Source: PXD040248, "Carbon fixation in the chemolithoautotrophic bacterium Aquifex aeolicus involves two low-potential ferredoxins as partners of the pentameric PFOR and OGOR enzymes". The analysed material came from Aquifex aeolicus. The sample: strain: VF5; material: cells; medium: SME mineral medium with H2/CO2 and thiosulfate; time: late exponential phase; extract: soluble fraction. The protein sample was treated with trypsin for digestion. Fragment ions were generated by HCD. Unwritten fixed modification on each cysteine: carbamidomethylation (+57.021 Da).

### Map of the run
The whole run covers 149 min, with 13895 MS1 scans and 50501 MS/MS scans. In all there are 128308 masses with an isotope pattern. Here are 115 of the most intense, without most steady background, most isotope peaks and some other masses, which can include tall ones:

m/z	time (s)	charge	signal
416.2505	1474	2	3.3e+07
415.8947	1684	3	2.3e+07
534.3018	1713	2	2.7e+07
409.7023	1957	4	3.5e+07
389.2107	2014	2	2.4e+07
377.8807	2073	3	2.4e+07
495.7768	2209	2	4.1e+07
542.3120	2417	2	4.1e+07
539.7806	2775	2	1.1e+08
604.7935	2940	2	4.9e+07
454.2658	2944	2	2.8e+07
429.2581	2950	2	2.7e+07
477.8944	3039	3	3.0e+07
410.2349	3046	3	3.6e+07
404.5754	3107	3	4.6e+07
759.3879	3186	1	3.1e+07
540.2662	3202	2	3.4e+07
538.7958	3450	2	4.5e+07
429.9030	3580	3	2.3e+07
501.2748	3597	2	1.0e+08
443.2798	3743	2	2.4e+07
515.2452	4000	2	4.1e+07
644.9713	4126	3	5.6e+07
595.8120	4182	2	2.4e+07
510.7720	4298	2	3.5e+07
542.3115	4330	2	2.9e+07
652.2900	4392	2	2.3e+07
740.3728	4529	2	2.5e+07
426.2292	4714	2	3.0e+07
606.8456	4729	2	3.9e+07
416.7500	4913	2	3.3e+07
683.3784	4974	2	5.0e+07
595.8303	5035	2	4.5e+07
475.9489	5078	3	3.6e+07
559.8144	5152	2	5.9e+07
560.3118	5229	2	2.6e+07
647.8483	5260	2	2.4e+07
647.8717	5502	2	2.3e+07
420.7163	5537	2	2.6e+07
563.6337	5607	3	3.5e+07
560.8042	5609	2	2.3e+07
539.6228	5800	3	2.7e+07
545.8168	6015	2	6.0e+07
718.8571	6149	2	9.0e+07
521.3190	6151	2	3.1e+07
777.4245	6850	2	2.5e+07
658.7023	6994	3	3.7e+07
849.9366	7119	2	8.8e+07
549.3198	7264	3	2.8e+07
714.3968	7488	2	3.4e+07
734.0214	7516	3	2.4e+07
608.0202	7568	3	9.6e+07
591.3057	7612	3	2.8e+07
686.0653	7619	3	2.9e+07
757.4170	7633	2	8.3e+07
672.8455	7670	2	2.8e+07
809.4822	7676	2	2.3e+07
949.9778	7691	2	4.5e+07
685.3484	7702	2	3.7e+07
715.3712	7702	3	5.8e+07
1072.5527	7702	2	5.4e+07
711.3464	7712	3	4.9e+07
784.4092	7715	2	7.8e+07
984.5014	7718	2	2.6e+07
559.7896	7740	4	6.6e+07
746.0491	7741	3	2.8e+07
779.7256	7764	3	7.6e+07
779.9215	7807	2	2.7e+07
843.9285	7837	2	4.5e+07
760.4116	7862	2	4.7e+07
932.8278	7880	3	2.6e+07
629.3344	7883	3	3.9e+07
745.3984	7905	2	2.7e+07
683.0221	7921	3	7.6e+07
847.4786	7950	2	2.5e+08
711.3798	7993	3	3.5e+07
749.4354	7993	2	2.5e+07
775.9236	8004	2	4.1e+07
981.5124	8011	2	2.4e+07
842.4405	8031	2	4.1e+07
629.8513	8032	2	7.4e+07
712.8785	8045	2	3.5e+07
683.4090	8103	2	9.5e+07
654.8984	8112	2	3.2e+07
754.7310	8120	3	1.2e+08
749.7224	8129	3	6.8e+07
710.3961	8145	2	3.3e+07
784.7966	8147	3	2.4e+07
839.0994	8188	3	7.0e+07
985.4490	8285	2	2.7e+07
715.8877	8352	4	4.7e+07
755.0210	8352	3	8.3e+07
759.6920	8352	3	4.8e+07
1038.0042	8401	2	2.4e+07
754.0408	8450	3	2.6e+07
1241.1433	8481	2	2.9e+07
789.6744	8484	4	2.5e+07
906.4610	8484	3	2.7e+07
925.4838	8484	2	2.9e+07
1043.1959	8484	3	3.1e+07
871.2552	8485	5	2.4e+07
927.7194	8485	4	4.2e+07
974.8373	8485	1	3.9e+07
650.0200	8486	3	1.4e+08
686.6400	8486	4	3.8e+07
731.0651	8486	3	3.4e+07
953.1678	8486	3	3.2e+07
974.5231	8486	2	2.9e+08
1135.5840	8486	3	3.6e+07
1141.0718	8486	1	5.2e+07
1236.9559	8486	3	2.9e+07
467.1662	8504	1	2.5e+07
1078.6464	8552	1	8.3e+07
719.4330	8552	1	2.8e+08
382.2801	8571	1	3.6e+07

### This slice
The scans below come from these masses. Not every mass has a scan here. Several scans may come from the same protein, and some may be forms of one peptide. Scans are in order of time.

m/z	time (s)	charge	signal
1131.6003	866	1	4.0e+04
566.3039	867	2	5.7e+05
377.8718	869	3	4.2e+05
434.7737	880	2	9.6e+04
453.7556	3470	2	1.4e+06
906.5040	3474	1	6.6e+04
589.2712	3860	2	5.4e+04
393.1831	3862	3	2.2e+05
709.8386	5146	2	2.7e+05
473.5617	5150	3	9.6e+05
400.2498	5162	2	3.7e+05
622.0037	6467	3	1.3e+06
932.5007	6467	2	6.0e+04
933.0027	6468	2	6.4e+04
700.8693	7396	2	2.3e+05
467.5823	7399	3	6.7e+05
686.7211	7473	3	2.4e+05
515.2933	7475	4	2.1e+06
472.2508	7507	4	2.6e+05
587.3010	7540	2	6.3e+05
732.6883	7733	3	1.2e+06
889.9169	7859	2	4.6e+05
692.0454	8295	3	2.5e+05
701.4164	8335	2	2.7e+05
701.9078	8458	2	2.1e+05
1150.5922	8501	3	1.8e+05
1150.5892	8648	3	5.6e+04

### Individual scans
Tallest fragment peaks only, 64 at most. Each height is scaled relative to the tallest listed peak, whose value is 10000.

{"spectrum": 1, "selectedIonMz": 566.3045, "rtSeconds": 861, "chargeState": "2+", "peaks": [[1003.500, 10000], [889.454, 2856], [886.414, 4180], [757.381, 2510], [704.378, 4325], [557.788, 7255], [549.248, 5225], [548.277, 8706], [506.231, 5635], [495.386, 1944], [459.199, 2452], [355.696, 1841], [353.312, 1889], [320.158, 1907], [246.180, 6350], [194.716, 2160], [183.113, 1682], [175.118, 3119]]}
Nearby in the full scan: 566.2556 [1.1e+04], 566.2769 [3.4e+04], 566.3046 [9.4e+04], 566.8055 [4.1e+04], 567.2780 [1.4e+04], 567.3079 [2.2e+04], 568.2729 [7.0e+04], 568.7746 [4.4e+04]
Peptide: KNNASLEEVK
Match confidence: secure
Protein: Glycine--tRNA ligase beta subunit (glyS, O67898)
Annotated peaks: 246.180 -> y2 | 704.378 -> y6 | 889.454 -> y8 | 1003.500 -> y9 | 757.381 -> b7 | 886.414 -> b8 | 557.788 -> parent-NH3^2+

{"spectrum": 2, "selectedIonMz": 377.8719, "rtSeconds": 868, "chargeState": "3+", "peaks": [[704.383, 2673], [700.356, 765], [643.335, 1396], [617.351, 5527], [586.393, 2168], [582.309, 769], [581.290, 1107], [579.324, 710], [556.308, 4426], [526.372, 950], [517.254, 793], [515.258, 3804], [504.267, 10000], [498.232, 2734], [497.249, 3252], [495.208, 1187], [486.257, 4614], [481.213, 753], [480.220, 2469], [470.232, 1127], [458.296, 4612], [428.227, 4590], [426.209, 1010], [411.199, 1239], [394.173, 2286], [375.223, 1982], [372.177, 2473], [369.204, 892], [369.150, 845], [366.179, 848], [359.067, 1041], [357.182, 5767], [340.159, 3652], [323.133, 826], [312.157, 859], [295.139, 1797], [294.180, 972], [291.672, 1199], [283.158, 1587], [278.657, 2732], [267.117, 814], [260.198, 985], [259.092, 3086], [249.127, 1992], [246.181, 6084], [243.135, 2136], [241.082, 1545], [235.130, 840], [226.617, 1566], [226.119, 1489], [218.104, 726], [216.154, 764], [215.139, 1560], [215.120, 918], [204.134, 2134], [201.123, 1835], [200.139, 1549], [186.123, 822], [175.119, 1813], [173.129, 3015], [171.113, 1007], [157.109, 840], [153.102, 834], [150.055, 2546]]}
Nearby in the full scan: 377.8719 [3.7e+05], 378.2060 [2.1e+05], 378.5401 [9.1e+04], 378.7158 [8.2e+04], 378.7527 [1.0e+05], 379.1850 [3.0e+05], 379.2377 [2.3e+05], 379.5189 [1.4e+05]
Peptide: KNNASLEEVK
Match confidence: secure
Protein: Glycine--tRNA ligase beta subunit (glyS, O67898)
Annotated peaks: 246.181 -> y2 | 375.223 -> y3 | 504.267 -> y4 | 617.351 -> y5 | 704.383 -> y6 | 428.227 -> b4 | 515.258 -> b5 | 486.257 -> y4-H2O | 226.119 -> b2-NH3 | 340.159 -> b3-NH3 | 411.199 -> b4-NH3 | 497.249 -> b5-H2O | 498.232 -> b5-NH3 | 249.127 -> b5-H2O^2+ | 173.129 -> int. SL-CO | 201.123 -> int. SL | 215.139 -> int. LE-CO | 241.082 -> int. EE-H2O | 243.135 -> int. LE | 259.092 -> int. EE | 372.177 -> int. LEE

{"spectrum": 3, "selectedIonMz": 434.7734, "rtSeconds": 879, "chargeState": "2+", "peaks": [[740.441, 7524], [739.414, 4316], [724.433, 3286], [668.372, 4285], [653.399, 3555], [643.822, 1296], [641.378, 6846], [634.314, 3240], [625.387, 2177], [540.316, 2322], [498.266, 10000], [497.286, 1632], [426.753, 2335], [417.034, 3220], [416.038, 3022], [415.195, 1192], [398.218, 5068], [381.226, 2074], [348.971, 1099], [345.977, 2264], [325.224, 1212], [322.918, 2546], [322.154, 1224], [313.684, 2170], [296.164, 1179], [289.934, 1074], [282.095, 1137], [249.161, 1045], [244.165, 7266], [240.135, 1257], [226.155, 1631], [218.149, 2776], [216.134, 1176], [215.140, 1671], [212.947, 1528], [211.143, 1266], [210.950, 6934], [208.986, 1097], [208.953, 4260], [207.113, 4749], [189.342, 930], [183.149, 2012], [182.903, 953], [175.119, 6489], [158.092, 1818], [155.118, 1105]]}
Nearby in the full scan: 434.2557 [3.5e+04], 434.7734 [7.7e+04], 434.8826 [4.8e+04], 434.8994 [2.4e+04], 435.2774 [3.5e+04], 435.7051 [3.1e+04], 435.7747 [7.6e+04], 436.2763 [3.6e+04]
Peptide: KVLFHPK
Match confidence: probable
Protein: Glycine--tRNA ligase beta subunit (glyS, O67898)
Annotated peaks: 244.165 -> y2 | 381.226 -> y3 | 641.378 -> y5 | 740.441 -> y6 | 625.387 -> b5 | 226.155 -> y2-H2O | 211.143 -> b2-NH3 | 398.218 -> int. LFH | 497.286 -> int. VLFH

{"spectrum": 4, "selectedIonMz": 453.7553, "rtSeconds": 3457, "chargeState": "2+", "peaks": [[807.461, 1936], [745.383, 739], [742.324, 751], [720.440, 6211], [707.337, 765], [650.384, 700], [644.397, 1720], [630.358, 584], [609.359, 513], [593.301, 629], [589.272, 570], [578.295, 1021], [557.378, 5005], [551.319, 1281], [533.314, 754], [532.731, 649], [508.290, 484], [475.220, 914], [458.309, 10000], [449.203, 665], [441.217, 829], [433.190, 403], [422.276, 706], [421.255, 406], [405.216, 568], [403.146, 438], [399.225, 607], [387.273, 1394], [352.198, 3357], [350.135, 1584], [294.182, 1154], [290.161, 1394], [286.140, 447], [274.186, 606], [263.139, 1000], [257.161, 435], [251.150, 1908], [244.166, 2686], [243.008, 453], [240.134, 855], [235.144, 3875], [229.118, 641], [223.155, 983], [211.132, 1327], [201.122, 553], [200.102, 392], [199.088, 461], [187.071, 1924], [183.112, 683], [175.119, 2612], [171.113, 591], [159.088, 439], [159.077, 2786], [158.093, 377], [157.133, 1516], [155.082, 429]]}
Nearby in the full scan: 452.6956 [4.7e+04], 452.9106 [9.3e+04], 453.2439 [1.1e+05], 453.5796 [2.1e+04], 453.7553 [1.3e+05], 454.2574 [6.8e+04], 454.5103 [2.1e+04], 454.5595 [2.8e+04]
Peptide: GEYVAIVR
Match confidence: secure
Protein: Glycine--tRNA ligase beta subunit (glyS, O67898)
Annotated peaks: 175.119 -> y1 | 274.186 -> y2 | 387.273 -> y3 | 458.309 -> y4 | 557.378 -> y5 | 720.440 -> y6 | 187.071 -> b2 | 350.135 -> b3 | 449.203 -> b4 | 158.093 -> y1-NH3 | 257.161 -> y2-NH3 | 159.077 -> a2 | 171.113 -> int. VA | 235.144 -> int. YV-CO | 263.139 -> int. YV
Looks chimeric with: HLTPEEVEKFK [z=3] - 251.150 -> b2 | 294.182 -> y2 | 352.198 -> b3 | 422.276 -> y3 | 551.319 -> y4 | 578.295 -> b5 | 650.384 -> y5 | 707.337 -> b6

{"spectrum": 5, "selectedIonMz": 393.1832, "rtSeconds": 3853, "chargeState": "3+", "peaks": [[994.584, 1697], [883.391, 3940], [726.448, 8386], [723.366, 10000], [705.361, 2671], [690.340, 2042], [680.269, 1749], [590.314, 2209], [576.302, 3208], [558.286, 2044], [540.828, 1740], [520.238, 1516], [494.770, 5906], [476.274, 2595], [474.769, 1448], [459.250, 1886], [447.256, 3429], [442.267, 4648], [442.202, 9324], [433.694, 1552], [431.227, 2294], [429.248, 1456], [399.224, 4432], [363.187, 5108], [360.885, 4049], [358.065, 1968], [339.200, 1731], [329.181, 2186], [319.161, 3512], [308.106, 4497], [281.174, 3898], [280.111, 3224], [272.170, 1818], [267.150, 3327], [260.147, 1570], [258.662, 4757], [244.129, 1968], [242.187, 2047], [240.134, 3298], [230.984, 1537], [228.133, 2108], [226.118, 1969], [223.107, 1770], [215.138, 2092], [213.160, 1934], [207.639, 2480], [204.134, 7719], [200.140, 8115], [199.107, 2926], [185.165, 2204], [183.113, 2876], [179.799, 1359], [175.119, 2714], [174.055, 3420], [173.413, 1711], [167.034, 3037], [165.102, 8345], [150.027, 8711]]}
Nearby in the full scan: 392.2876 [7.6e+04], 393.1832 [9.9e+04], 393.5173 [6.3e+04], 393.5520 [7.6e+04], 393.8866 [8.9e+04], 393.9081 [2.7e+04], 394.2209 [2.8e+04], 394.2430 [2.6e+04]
Peptide: FFCFEKDGK
Match confidence: secure
Protein: Glycine--tRNA ligase beta subunit (glyS, O67898)
Annotated peaks: 204.134 -> y2 | 319.161 -> y3 | 447.256 -> y4 | 576.302 -> y5 | 723.366 -> y6 | 883.391 -> y7 | 442.202 -> y7^2+ | 429.248 -> y4-H2O | 558.286 -> y5-H2O | 705.361 -> y6-H2O | 267.150 -> a2 | 520.238 -> int. FEKD

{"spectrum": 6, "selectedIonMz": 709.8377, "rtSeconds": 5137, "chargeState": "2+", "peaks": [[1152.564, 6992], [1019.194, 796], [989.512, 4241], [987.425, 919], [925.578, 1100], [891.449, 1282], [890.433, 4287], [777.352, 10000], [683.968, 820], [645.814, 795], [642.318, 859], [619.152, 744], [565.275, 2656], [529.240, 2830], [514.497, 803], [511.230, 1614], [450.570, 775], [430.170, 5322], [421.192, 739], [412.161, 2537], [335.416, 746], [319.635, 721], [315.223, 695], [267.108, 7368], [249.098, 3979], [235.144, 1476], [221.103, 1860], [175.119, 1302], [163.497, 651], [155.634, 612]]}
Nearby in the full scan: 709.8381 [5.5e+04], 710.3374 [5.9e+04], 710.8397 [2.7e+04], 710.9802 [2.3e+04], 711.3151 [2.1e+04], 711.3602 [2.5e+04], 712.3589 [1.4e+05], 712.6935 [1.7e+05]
Peptide: EHYVIPDFNER
Match confidence: secure
Protein: Glycine--tRNA ligase beta subunit (glyS, O67898)
Annotated peaks: 175.119 -> y1 | 565.275 -> y4 | 777.352 -> y6 | 890.433 -> y7 | 989.512 -> y8 | 1152.564 -> y9 | 267.108 -> b2 | 430.170 -> b3 | 529.240 -> b4 | 642.318 -> b5 | 249.098 -> b2-H2O | 412.161 -> b3-H2O | 511.230 -> b4-H2O

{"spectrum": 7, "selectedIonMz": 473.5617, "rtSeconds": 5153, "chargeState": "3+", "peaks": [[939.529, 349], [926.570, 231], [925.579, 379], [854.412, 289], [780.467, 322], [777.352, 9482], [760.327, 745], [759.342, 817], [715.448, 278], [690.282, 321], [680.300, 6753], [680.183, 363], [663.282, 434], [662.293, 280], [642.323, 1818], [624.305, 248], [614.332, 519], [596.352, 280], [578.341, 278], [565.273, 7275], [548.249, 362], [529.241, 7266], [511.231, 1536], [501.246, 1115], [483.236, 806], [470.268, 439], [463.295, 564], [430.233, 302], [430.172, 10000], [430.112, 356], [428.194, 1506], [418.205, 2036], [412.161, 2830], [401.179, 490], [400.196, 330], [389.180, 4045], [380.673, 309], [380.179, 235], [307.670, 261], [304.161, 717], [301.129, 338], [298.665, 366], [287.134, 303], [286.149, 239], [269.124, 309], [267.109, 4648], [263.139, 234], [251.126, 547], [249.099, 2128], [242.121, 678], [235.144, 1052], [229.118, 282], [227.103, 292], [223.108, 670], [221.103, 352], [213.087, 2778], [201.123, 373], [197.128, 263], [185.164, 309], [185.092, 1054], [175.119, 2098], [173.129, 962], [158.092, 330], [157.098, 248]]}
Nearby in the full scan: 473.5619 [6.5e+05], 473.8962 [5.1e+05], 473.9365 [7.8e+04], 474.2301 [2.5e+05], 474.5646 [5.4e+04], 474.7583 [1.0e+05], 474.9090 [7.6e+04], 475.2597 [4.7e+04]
The same neutral mass as scan 6, at another charge and at about the same time. Shared peaks include that scan's b2, b3, b4, b5, y1, y4 and y6.
Peptide: EHYVIPDFNER
Match confidence: secure
Protein: Glycine--tRNA ligase beta subunit (glyS, O67898)
Annotated peaks: 175.119 -> y1 | 304.161 -> y2 | 418.205 -> y3 | 565.273 -> y4 | 680.300 -> y5 | 777.352 -> y6 | 389.180 -> y6^2+ | 267.109 -> b2 | 430.172 -> b3 | 529.241 -> b4 | 642.323 -> b5 | 854.412 -> b7 | 158.092 -> y1-NH3 | 286.149 -> y2-H2O | 287.134 -> y2-NH3 | 400.196 -> y3-H2O | 401.179 -> y3-NH3 | 548.249 -> y4-NH3 | 662.293 -> y5-H2O | 759.342 -> y6-H2O | 760.327 -> y6-NH3 | 380.179 -> y6-H2O^2+ | 249.099 -> b2-H2O | 412.161 -> b3-H2O | 511.231 -> b4-H2O | 501.246 -> a4 | 614.332 -> a5 | 185.092 -> int. PD-CO | 213.087 -> int. PD | 235.144 -> int. YV-CO | 263.139 -> int. YV | 301.129 -> int. HY

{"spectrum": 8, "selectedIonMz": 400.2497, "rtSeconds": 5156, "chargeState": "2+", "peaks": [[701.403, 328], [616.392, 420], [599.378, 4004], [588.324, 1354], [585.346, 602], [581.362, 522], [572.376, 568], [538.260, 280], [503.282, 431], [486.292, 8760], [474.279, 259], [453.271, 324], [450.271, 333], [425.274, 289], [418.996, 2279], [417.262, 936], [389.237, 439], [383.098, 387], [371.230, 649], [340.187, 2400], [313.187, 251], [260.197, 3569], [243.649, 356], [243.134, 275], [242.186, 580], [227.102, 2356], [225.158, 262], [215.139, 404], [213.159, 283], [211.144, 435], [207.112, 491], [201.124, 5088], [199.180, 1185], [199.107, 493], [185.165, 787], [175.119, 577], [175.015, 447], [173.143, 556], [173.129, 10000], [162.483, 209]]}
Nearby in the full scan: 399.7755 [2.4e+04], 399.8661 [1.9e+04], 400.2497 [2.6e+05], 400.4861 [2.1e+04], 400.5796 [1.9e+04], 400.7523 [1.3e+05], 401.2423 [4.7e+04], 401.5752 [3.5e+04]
Peptide: SLIPELK
Match confidence: probable
Protein: Glycine--tRNA ligase beta subunit (glyS, O67898)
Annotated peaks: 260.197 -> y2 | 389.237 -> y3 | 486.292 -> y4 | 243.649 -> y4^2+ | 599.378 -> y5 | 201.124 -> b2 | 242.186 -> y2-H2O | 371.230 -> y3-H2O | 581.362 -> y5-H2O | 173.129 -> a2 | 199.107 -> int. PE-CO | 211.144 -> int. IP | 215.139 -> int. EL-CO | 227.102 -> int. PE | 243.134 -> int. EL | 340.187 -> int. IPE | 453.271 -> int. LIPE

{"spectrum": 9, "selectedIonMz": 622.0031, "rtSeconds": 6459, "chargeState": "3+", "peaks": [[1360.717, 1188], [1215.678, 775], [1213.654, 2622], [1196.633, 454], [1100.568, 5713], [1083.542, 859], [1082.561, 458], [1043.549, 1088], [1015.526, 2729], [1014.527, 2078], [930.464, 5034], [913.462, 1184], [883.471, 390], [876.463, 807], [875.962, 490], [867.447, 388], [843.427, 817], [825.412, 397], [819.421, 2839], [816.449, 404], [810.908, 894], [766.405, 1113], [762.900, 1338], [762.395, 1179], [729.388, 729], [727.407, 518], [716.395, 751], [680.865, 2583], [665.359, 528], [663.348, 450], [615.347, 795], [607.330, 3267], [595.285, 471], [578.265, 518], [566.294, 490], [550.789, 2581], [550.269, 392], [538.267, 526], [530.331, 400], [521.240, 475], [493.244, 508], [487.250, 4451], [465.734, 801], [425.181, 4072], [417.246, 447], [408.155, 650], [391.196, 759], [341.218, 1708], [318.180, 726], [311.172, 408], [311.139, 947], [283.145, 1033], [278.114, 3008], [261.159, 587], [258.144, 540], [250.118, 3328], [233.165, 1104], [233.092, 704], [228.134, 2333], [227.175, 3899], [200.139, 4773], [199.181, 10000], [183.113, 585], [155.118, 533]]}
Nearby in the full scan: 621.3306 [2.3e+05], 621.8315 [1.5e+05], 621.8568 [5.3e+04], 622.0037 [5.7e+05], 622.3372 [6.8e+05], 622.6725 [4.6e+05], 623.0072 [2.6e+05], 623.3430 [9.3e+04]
Peptide: LLNYFLGISNNKPNEK
Match confidence: secure
Protein: Glycine--tRNA ligase beta subunit (glyS, O67898)
Annotated peaks: 487.250 -> y4 | 615.347 -> y5 | 729.388 -> y6 | 843.427 -> y7 | 930.464 -> y8 | 465.734 -> y8^2+ | 1043.549 -> y9 | 1100.568 -> y10 | 550.789 -> y10^2+ | 1213.654 -> y11 | 607.330 -> y11^2+ | 1360.717 -> y12 | 680.865 -> y12^2+ | 762.395 -> y13^2+ | 819.421 -> y14^2+ | 875.962 -> y15^2+ | 227.175 -> b2 | 341.218 -> b3 | 258.144 -> y2-H2O | 1082.561 -> y10-H2O | 1083.542 -> y10-NH3 | 1196.633 -> y11-NH3 | 810.908 -> y14-NH3^2+ | 867.447 -> y15-NH3^2+ | 199.181 -> a2 | 233.165 -> int. FL-CO | 250.118 -> int. NY-CO | 261.159 -> int. FL | 278.114 -> int. NY | 283.145 -> int. YF-CO | 311.139 -> int. YF | 318.180 -> int. FLG | 391.196 -> int. LNY | 425.181 -> int. NYF | 538.267 -> int. LNYF | 762.900 -> y13^2+ iso1 | 876.463 -> y15^2+ iso1
Looks chimeric with: NITFTVNAFSK [z=2] - 228.134 -> b2 | 566.294 -> y5 | 665.359 -> y6 | 766.405 -> y7 | 1014.527 -> y9

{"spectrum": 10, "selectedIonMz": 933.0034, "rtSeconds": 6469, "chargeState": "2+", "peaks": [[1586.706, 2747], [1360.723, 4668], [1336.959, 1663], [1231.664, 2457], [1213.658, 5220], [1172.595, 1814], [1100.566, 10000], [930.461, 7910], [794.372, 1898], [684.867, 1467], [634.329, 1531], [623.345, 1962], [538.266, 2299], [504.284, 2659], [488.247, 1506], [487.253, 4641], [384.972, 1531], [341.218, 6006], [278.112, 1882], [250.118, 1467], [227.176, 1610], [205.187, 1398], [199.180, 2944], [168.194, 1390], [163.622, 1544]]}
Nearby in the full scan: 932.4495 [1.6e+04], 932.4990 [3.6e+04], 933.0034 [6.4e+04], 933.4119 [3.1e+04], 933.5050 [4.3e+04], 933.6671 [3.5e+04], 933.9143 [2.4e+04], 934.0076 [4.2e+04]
Peptide: LLNYFLGISNNKPNEK at M+1
Match confidence: probable
Protein: Glycine--tRNA ligase beta subunit (glyS, O67898)
Annotated peaks: 487.253 -> y4 | 930.461 -> y8 | 1100.566 -> y10 | 1213.658 -> y11 | 1360.723 -> y12 | 227.176 -> b2 | 341.218 -> b3 | 504.284 -> b4 | 634.329 -> b5-NH3 | 1231.664 -> b11-H2O | 199.180 -> a2 | 250.118 -> int. NY-CO | 278.112 -> int. NY | 538.266 -> int. LNYF

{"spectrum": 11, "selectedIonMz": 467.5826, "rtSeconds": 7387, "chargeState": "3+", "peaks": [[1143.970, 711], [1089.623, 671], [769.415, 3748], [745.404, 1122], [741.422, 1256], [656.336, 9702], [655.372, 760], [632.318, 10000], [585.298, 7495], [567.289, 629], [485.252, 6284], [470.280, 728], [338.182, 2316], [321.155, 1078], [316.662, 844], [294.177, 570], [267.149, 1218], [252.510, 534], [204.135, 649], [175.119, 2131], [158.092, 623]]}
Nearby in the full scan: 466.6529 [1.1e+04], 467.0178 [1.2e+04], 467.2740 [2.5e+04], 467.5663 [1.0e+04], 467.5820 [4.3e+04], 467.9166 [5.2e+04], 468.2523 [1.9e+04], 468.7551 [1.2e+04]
Peptide: ARLEDALFFYR
Match confidence: secure
Protein: Glycine--tRNA ligase beta subunit (glyS, O67898)
Annotated peaks: 175.119 -> y1 | 338.182 -> y2 | 485.252 -> y3 | 632.318 -> y4 | 316.662 -> y4^2+ | 745.404 -> y5 | 585.298 -> b5 | 656.336 -> b6 | 769.415 -> b7 | 158.092 -> y1-NH3 | 321.155 -> y2-NH3 | 567.289 -> b5-H2O | 741.422 -> a7

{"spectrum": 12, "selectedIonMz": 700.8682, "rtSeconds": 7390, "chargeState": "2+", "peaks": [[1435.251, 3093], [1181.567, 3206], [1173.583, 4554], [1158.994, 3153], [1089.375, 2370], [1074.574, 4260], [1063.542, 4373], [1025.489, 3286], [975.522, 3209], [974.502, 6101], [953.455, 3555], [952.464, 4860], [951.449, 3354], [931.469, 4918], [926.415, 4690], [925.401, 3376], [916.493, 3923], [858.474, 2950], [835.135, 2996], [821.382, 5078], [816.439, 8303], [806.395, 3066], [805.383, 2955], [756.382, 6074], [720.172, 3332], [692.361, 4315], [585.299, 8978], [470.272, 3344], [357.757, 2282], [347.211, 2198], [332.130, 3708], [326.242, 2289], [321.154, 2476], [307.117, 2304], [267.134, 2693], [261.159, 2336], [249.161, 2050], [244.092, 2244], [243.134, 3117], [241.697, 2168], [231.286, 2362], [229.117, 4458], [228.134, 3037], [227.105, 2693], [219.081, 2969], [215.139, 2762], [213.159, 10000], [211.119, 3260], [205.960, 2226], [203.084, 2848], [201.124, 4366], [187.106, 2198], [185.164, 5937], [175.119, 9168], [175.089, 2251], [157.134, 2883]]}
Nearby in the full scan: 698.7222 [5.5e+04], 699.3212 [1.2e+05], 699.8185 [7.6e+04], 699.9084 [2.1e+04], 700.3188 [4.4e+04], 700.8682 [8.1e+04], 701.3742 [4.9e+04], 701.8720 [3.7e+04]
Peptide: ARLEDALFFYR
Match confidence: secure
Protein: Glycine--tRNA ligase beta subunit (glyS, O67898)
Annotated peaks: 175.119 -> y1 | 816.439 -> y6 | 931.469 -> y7 | 1173.583 -> y9 | 470.272 -> b4 | 585.299 -> b5 | 916.493 -> b8 | 321.154 -> y2-NH3 | 211.119 -> b2-NH3 | 692.361 -> parent-NH3^2+

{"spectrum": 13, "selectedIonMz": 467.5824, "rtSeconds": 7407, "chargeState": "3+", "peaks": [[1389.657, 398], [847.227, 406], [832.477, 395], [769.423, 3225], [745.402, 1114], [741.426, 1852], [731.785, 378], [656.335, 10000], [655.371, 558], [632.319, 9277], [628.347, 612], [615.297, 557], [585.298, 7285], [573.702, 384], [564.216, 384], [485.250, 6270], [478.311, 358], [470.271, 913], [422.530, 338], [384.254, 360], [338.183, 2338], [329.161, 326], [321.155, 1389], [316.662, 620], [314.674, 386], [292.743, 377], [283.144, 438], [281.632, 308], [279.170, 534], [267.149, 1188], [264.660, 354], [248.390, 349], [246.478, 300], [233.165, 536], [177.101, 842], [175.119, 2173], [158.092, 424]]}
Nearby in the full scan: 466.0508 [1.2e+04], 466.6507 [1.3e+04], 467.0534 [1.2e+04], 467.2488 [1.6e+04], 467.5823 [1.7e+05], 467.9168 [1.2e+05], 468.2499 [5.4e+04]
The same precursor as scan 11 and at about the same time. Shared peaks include that scan's b6, b7, y1, y2, y3, y4, y4^2+ and y5.
Peptide: ARLEDALFFYR
Match confidence: secure
Protein: Glycine--tRNA ligase beta subunit (glyS, O67898)
Annotated peaks: 175.119 -> y1 | 338.183 -> y2 | 485.250 -> y3 | 632.319 -> y4 | 316.662 -> y4^2+ | 745.402 -> y5 | 470.271 -> b4 | 585.298 -> b5 | 656.335 -> b6 | 769.423 -> b7 | 158.092 -> y1-NH3 | 321.155 -> y2-NH3 | 615.297 -> y4-NH3 | 741.426 -> a7

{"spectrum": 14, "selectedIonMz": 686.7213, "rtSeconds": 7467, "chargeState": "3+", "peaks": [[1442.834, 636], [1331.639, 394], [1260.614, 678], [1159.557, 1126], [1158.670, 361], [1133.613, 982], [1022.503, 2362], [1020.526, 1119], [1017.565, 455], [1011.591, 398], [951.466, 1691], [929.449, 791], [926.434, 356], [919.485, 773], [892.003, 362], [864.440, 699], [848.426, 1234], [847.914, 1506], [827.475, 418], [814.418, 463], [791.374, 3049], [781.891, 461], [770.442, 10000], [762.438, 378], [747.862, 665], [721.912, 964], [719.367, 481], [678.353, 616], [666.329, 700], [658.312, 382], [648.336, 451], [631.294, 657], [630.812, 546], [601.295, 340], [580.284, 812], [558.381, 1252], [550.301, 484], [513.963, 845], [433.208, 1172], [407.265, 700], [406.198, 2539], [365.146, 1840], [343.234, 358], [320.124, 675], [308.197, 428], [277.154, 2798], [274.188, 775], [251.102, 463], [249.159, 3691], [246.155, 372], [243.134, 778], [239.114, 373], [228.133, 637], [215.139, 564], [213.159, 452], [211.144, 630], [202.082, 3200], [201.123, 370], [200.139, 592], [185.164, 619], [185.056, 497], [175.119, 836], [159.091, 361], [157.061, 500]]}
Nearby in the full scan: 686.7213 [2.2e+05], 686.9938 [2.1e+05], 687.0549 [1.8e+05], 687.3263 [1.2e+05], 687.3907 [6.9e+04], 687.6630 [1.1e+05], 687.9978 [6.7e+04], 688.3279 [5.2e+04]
Peptide: YLELPPLVITTVAAHHQR
Match confidence: secure
Protein: Glycine--tRNA ligase beta subunit (glyS, O67898)
Annotated peaks: 175.119 -> y1 | 648.336 -> y5 | 719.367 -> y6 | 919.485 -> y8 | 1020.526 -> y9 | 1133.613 -> y10 | 1442.834 -> y13 | 721.912 -> y13^2+ | 770.442 -> y14^2+ | 277.154 -> b2 | 406.198 -> b3 | 249.159 -> a2 | 308.197 -> int. LPP | 407.265 -> int. PPLV
Looks chimeric with: SNYISYATHASWQFEVR [z=3] - 202.082 -> b2 | 274.188 -> y2 | 365.146 -> b3 | 550.301 -> y4 | 678.353 -> y5 | 864.440 -> y6 | 951.466 -> y7 | 1022.503 -> y8 | 1159.557 -> y9 | 1260.614 -> y10 | 1331.639 -> y11

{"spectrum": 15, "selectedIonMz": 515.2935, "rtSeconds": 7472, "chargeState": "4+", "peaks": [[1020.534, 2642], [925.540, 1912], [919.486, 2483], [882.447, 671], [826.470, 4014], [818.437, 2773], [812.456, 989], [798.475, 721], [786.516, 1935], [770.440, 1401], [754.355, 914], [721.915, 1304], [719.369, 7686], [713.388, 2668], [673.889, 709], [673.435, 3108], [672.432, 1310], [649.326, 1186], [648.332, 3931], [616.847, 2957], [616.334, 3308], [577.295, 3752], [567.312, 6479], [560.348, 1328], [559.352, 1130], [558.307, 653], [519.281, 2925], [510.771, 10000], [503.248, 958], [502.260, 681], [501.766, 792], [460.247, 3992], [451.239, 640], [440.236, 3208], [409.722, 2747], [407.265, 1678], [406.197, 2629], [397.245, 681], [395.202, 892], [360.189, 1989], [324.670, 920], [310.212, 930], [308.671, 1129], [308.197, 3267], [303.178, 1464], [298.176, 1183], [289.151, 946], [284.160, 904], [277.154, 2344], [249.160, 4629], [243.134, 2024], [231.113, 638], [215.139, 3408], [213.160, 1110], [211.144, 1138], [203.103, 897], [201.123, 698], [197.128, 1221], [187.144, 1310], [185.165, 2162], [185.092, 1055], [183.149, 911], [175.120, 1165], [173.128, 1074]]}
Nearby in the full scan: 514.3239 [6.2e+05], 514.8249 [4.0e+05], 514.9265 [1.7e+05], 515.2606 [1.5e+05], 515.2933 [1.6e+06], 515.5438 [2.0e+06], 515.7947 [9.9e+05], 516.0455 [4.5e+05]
Same neutral mass as scan 14, in a different charge state and at about the same time. Recurring here: that scan's b3, y1, y5, y6, y8, y9, y13^2+ and y14^2+.
Peptide: YLELPPLVITTVAAHHQR
Match confidence: secure
Protein: Glycine--tRNA ligase beta subunit (glyS, O67898)
Annotated peaks: 175.120 -> y1 | 303.178 -> y2 | 440.236 -> y3 | 577.295 -> y4 | 289.151 -> y4^2+ | 648.332 -> y5 | 324.670 -> y5^2+ | 719.369 -> y6 | 360.189 -> y6^2+ | 818.437 -> y7 | 409.722 -> y7^2+ | 919.486 -> y8 | 460.247 -> y8^2+ | 1020.534 -> y9 | 510.771 -> y9^2+ | 567.312 -> y10^2+ | 616.847 -> y11^2+ | 721.915 -> y13^2+ | 770.440 -> y14^2+ | 277.154 -> b2 | 406.197 -> b3 | 519.281 -> b4 | 616.334 -> b5 | 713.388 -> b6 | 826.470 -> b7 | 925.540 -> b8 | 451.239 -> y8-H2O^2+ | 501.766 -> y9-H2O^2+ | 502.260 -> y9-NH3^2+ | 558.307 -> y10-H2O^2+ | 249.160 -> a2 | 798.475 -> a7 | 173.128 -> int. TV-CO | 183.149 -> int. LP-CO | 185.092 -> int. TT-H2O | 185.165 -> int. LV-CO | 187.144 -> int. IT-CO | 197.128 -> int. IT-H2O | 201.123 -> int. TV | 203.103 -> int. TT | 211.144 -> int. LP | 213.160 -> int. LV | 215.139 -> int. IT | 243.134 -> int. LE | 308.197 -> int. LPP | 310.212 -> int. PLV | 407.265 -> int. PPLV

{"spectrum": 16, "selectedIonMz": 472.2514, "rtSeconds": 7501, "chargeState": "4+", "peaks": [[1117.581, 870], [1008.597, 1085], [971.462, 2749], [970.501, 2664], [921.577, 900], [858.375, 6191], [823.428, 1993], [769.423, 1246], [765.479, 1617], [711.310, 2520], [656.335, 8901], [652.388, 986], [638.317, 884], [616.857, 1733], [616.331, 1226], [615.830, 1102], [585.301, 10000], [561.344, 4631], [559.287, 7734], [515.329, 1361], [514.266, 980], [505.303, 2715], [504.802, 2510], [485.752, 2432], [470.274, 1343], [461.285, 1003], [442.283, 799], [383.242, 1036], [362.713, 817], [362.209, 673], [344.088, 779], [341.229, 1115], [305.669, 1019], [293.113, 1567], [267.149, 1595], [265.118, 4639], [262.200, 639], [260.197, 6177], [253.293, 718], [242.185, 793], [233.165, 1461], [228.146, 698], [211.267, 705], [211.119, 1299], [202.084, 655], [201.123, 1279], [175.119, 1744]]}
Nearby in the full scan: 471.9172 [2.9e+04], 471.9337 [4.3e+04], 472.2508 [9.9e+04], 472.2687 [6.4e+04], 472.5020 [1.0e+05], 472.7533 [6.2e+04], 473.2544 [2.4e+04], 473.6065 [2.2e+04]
Compared with scan 11, this peptide measures about 485.25 Da heavier. The peaks in common include scan 11's b5, b6 and b7. Shifted by that mass, divided by the ion's charge: that scan's y2 to 823.428 (y6 here), y3 to 970.501 (y7 here), y4 to 1117.581 (y8 here), y4^2+ to 559.287 (y8^2+ here).
Peptide: ARLEDALFFYREDLK
Match confidence: secure
Protein: Glycine--tRNA ligase beta subunit (glyS, O67898)
Annotated peaks: 260.197 -> y2 | 823.428 -> y6 | 970.501 -> y7 | 485.752 -> y7^2+ | 1117.581 -> y8 | 559.287 -> y8^2+ | 615.830 -> y9^2+ | 228.146 -> b2 | 341.229 -> b3 | 470.274 -> b4 | 585.301 -> b5 | 656.335 -> b6 | 769.423 -> b7 | 242.185 -> y2-H2O | 211.119 -> b2-NH3 | 514.266 -> int. RLED | 616.331 -> y9^2+ iso1

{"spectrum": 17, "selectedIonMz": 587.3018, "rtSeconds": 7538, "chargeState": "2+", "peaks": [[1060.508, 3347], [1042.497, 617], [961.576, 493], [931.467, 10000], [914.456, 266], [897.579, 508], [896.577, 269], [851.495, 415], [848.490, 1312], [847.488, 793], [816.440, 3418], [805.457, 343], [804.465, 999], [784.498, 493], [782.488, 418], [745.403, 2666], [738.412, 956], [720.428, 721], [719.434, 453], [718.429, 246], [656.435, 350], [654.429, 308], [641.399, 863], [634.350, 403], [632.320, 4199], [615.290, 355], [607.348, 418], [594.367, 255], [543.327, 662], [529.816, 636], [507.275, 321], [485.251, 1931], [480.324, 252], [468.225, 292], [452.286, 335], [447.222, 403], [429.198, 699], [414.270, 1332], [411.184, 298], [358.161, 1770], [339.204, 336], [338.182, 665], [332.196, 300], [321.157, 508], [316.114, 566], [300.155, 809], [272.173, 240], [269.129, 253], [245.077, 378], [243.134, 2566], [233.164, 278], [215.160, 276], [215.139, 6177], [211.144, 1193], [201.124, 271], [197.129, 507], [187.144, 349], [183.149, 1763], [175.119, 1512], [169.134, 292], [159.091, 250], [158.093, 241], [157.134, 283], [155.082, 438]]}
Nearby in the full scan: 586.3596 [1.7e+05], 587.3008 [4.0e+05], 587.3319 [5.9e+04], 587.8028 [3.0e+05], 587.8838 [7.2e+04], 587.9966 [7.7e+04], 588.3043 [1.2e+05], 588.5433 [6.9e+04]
Relative to scan 12, the neutral mass is about 227.13 Da lighter. Shared peaks include scan 12's y1, y6 and y7. Shifted by that mass: scan 12's b4 to 243.134 (b2 here), b5 to 358.161 (b3 here).
Peptide: LEDALFFYR
Match confidence: secure
Protein: Glycine--tRNA ligase beta subunit (glyS, O67898)
Annotated peaks: 175.119 -> y1 | 338.182 -> y2 | 485.251 -> y3 | 632.320 -> y4 | 745.403 -> y5 | 816.440 -> y6 | 931.467 -> y7 | 1060.508 -> y8 | 243.134 -> b2 | 358.161 -> b3 | 429.198 -> b4 | 158.093 -> y1-NH3 | 321.157 -> y2-NH3 | 468.225 -> y3-NH3 | 615.290 -> y4-NH3 | 1042.497 -> y8-H2O | 411.184 -> b4-H2O | 215.139 -> a2 | 245.077 -> int. ED | 300.155 -> int. DAL | 316.114 -> int. EDA | 332.196 -> int. ALF | 447.222 -> int. DALF

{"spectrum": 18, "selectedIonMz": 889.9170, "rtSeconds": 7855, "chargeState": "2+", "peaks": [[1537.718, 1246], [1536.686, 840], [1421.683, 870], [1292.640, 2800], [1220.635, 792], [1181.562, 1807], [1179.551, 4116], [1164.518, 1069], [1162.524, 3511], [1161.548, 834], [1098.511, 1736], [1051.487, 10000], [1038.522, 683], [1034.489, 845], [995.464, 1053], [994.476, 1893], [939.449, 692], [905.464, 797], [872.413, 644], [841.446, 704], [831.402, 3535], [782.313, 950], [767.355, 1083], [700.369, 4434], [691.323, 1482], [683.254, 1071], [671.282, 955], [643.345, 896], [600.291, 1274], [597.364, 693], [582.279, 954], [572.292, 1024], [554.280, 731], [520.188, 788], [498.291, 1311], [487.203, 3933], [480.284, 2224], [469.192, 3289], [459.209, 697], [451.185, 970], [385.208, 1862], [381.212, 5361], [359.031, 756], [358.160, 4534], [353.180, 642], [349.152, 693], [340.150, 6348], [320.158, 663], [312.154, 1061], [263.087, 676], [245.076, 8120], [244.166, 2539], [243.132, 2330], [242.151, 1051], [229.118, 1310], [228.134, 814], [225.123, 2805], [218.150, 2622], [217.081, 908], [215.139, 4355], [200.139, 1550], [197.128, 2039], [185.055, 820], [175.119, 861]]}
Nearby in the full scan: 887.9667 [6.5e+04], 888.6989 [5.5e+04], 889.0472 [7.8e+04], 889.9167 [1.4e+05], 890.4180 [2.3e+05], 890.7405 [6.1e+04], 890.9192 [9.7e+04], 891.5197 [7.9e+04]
Peptide: ELDELQGYMGYVYAK
Match confidence: secure
Protein: Glycine--tRNA ligase beta subunit (glyS, O67898)
Annotated peaks: 218.150 -> y2 | 381.212 -> y3 | 480.284 -> y4 | 643.345 -> y5 | 700.369 -> y6 | 831.402 -> y7 | 994.476 -> y8 | 1051.487 -> y9 | 1179.551 -> y10 | 1292.640 -> y11 | 1421.683 -> y12 | 1536.686 -> y13 | 243.132 -> b2 | 358.160 -> b3 | 487.203 -> b4 | 600.291 -> b5 | 200.139 -> y2-H2O | 1162.524 -> y10-NH3 | 225.123 -> b2-H2O | 340.150 -> b3-H2O | 469.192 -> b4-H2O | 582.279 -> b5-H2O | 767.355 -> b7-H2O | 215.139 -> a2 | 459.209 -> a4 | 572.292 -> a5 | 217.081 -> int. DE-CO | 229.118 -> int. LD | 242.151 -> int. LQ | 245.076 -> int. DE | 320.158 -> int. GYV | 349.152 -> int. QGY

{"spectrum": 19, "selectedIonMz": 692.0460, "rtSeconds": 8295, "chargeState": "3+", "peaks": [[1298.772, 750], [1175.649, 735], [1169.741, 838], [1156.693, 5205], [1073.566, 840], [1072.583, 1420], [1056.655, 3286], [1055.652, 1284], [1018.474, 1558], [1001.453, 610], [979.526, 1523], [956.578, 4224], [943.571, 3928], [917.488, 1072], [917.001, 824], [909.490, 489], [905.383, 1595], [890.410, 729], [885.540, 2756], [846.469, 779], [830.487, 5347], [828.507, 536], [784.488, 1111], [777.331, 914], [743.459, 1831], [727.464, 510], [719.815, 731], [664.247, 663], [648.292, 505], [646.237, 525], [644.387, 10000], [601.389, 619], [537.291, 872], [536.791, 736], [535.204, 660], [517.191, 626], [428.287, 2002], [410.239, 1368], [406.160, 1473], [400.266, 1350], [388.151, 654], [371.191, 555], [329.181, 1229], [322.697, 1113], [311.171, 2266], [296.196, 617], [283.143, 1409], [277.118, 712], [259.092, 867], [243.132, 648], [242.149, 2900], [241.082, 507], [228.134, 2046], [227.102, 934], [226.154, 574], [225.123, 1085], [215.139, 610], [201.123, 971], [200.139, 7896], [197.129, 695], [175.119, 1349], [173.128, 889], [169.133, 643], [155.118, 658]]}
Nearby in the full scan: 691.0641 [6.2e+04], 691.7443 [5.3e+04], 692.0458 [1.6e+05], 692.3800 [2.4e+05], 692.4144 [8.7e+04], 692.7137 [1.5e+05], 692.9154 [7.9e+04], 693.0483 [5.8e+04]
Peptide: LQEEFEEILLSVPFPKR
Match confidence: secure
Protein: Glycine--tRNA ligase beta subunit (glyS, O67898)
Annotated peaks: 175.119 -> y1 | 400.266 -> y3 | 644.387 -> y5 | 322.697 -> y5^2+ | 743.459 -> y6 | 830.487 -> y7 | 943.571 -> y8 | 1056.655 -> y9 | 1169.741 -> y10 | 1298.772 -> y11 | 917.001 -> y15^2+ | 242.149 -> b2 | 371.191 -> b3 | 905.383 -> b7 | 1018.474 -> b8 | 225.123 -> b2-NH3 | 1001.453 -> b8-NH3 | 388.151 -> int. EEF-H2O | 406.160 -> int. EEF | 535.204 -> int. EEFE

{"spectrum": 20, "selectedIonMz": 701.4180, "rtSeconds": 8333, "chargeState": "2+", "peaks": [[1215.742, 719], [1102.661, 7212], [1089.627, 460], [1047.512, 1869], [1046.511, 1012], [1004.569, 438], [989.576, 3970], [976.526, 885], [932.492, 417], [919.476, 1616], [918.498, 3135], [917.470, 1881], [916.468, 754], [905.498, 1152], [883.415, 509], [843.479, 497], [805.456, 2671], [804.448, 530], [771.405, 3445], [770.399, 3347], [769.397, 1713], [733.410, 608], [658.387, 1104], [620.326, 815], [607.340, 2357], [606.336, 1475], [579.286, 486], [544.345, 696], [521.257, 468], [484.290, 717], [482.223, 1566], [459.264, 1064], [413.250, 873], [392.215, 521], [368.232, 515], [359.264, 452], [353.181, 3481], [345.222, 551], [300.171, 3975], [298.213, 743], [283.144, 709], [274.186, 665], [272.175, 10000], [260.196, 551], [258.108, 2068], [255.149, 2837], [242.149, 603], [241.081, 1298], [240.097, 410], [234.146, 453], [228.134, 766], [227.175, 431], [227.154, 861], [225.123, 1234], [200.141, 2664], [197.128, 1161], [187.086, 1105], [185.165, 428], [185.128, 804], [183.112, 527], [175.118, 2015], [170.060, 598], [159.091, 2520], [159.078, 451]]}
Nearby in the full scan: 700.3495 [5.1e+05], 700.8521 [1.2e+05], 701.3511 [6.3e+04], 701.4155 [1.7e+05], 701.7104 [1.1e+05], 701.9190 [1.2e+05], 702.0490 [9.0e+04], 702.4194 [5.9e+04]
Peptide: WILALFNGQVLK
Match confidence: secure
Protein: Glycine--tRNA ligase beta subunit (glyS, O67898)
Annotated peaks: 260.196 -> y2 | 359.264 -> y3 | 544.345 -> y5 | 658.387 -> y6 | 805.456 -> y7 | 989.576 -> y9 | 1102.661 -> y10 | 1215.742 -> y11 | 300.171 -> b2 | 413.250 -> b3 | 484.290 -> b4 | 272.175 -> a2 | 298.213 -> int. ILA | 159.091 -> imm W

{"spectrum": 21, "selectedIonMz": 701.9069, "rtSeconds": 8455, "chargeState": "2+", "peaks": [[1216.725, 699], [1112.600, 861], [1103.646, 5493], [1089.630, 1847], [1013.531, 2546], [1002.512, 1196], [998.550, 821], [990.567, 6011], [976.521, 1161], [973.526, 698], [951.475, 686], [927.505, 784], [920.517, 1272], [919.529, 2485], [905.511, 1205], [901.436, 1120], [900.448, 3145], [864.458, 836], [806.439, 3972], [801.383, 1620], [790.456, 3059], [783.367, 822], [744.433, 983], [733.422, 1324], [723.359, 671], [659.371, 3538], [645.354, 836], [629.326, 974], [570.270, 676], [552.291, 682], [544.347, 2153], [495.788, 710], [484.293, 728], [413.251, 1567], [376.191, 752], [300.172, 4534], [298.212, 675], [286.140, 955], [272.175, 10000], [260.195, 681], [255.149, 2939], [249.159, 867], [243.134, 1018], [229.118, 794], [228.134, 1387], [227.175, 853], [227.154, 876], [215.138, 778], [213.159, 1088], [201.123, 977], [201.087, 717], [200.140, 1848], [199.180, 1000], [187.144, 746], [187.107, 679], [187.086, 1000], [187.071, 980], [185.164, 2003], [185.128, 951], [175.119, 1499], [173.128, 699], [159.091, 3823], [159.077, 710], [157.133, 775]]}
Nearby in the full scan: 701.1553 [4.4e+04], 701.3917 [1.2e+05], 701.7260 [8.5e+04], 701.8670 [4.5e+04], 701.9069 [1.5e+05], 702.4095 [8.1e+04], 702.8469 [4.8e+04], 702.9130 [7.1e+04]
Against scan 20, the neutral mass is about 0.98 Da heavier. Recurring here: that scan's b2, b3, b4, y2 and y5. Moved by the same mass: scan 20's y6 to 659.371, y7 to 806.439, y9 to 990.567, y10 to 1103.646, y11 to 1216.725.
Peptide: WILALFN[Deamidated]GQVLK
Match confidence: secure
Protein: Glycine--tRNA ligase beta subunit (glyS, O67898)
Annotated peaks: 260.195 -> y2 | 544.347 -> y5 | 659.371 -> y6 | 806.439 -> y7 | 919.529 -> y8 | 990.567 -> y9 | 495.788 -> y9^2+ | 1103.646 -> y10 | 1216.725 -> y11 | 300.172 -> b2 | 413.251 -> b3 | 484.293 -> b4 | 744.433 -> b6 | 973.526 -> y9-NH3 | 272.175 -> a2 | 157.133 -> int. LA-CO | 185.128 -> int. LA | 185.164 -> int. VL-CO | 199.180 -> int. IL-CO | 200.140 -> int. QV-CO | 213.159 -> int. VL | 227.175 -> int. IL | 228.134 -> int. QV | 298.212 -> int. ILA | 159.091 -> imm W

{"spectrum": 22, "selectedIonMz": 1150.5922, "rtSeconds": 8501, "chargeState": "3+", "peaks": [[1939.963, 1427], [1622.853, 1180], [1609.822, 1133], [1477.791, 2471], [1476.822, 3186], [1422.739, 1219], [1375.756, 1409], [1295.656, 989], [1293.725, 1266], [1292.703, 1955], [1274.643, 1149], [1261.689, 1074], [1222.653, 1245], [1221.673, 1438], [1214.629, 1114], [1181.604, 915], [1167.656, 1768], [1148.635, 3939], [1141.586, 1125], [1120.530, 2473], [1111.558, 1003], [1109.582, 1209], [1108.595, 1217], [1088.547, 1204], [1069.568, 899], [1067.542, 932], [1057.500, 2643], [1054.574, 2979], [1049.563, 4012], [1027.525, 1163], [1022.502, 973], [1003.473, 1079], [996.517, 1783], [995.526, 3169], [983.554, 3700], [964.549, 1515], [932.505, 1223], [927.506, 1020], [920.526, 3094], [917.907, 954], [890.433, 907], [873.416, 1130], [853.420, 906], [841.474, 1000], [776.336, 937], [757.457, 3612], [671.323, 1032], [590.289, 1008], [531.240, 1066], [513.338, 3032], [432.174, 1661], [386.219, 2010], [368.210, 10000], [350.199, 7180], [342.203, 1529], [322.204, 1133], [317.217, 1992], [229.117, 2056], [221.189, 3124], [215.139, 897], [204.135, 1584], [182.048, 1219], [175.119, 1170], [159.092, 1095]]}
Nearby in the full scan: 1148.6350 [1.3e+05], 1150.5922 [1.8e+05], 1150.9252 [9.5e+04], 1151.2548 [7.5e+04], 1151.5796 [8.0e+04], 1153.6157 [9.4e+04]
Peptide: SSQEVGGKPSYPEGLVEEVTNLVEYPFPVLGK at M+1
Match confidence: probable
Protein: Glycine--tRNA ligase beta subunit (glyS, O67898)
Annotated peaks: 204.135 -> y2 | 317.217 -> y3 | 513.338 -> y5 | 757.457 -> y7 | 920.526 -> y8 | 1049.563 -> y9 | 1148.635 -> y10 | 1375.756 -> y12 | 1476.822 -> y13 | 432.174 -> b4 | 531.240 -> b5 | 1120.530 -> b11 | 1422.739 -> y26-NH3^2+ | 853.420 -> b9-NH3 | 342.203 -> int. LVE

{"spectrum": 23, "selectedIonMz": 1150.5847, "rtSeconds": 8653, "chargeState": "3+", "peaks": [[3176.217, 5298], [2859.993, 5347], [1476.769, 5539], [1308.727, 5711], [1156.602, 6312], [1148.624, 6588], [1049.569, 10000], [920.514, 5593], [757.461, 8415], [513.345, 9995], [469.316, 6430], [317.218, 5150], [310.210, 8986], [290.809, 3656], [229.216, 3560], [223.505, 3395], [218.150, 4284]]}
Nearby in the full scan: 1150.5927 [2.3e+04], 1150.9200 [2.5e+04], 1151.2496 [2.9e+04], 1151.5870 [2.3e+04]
Peptide: SSQEVGGKPSYPEGLVEEVTN[Deamidated]LVEYPFPVLGK
Match confidence: outside chance
Other possibilities: SSQ[Deamidated]EVGGKPSYPEGLVEEVTNLVEYPFPVLGK, outside chance; SSQEVGGKPSYPEGLVEEVTNLVEYPFPVLGK at M+1, outside chance
Deamidation and a 13C precursor both add about 1 Da.
Protein: Glycine--tRNA ligase beta subunit (glyS, O67898), if the peptide is right
Annotated peaks for the first candidate: 317.218 -> y3 | 513.345 -> y5 | 757.461 -> y7 | 920.514 -> y8 | 1049.569 -> y9 | 1148.624 -> y10 | 1156.602 -> y21-H2O^2+ | 310.210 -> int. PVL

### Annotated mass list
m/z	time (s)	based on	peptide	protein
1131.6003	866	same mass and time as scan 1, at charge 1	KNNASLEEVK	glyS
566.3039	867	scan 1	KNNASLEEVK	glyS
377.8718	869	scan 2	KNNASLEEVK	glyS
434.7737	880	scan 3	KVLFHPK	glyS
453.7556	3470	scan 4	GEYVAIVR	glyS
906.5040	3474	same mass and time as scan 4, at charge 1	GEYVAIVR	glyS
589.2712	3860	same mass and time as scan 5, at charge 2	FFCFEKDGK	glyS
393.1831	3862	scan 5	FFCFEKDGK	glyS
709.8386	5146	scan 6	EHYVIPDFNER	glyS
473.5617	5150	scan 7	EHYVIPDFNER	glyS
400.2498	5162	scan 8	SLIPELK	glyS
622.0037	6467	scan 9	LLNYFLGISNNKPNEK	glyS
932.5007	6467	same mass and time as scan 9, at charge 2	LLNYFLGISNNKPNEK	glyS
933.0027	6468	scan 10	LLNYFLGISNNKPNEK at M+1	glyS
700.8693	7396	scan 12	ARLEDALFFYR	glyS
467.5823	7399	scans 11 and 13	ARLEDALFFYR	glyS
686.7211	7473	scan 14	YLELPPLVITTVAAHHQR	glyS
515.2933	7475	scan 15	YLELPPLVITTVAAHHQR	glyS
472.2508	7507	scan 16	ARLEDALFFYREDLK	glyS
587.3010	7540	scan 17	LEDALFFYR	glyS
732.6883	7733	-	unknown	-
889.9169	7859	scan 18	ELDELQGYMGYVYAK	glyS
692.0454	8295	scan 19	LQEEFEEILLSVPFPKR	glyS
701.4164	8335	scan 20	WILALFNGQVLK	glyS
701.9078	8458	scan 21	WILALFN[Deamidated]GQVLK	glyS
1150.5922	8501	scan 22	SSQEVGGKPSYPEGLVEEVTNLVEYPFPVLGK at M+1	glyS
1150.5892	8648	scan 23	SSQEVGGKPSYPEGLVEEVTN[Deamidated]LVEYPFPVLGK (only a guess)	glyS, if the peptide is right

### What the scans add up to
- Scans 1, 2, 3, 4, 5, 6, 7, 8, 9, 10, 11, 12, 13, 14, 15, 16, 17, 18, 19, 20, 21 and 22: 15 peptides of Glycine--tRNA ligase beta subunit (glyS, O67898). These scans cover residues 91-100, 107-114, 125-141, 158-169, 206-216, 227-258, 263-305, 316-330, 335-348 and 395-409 of its 664 residues. Scan 23 may belong here too.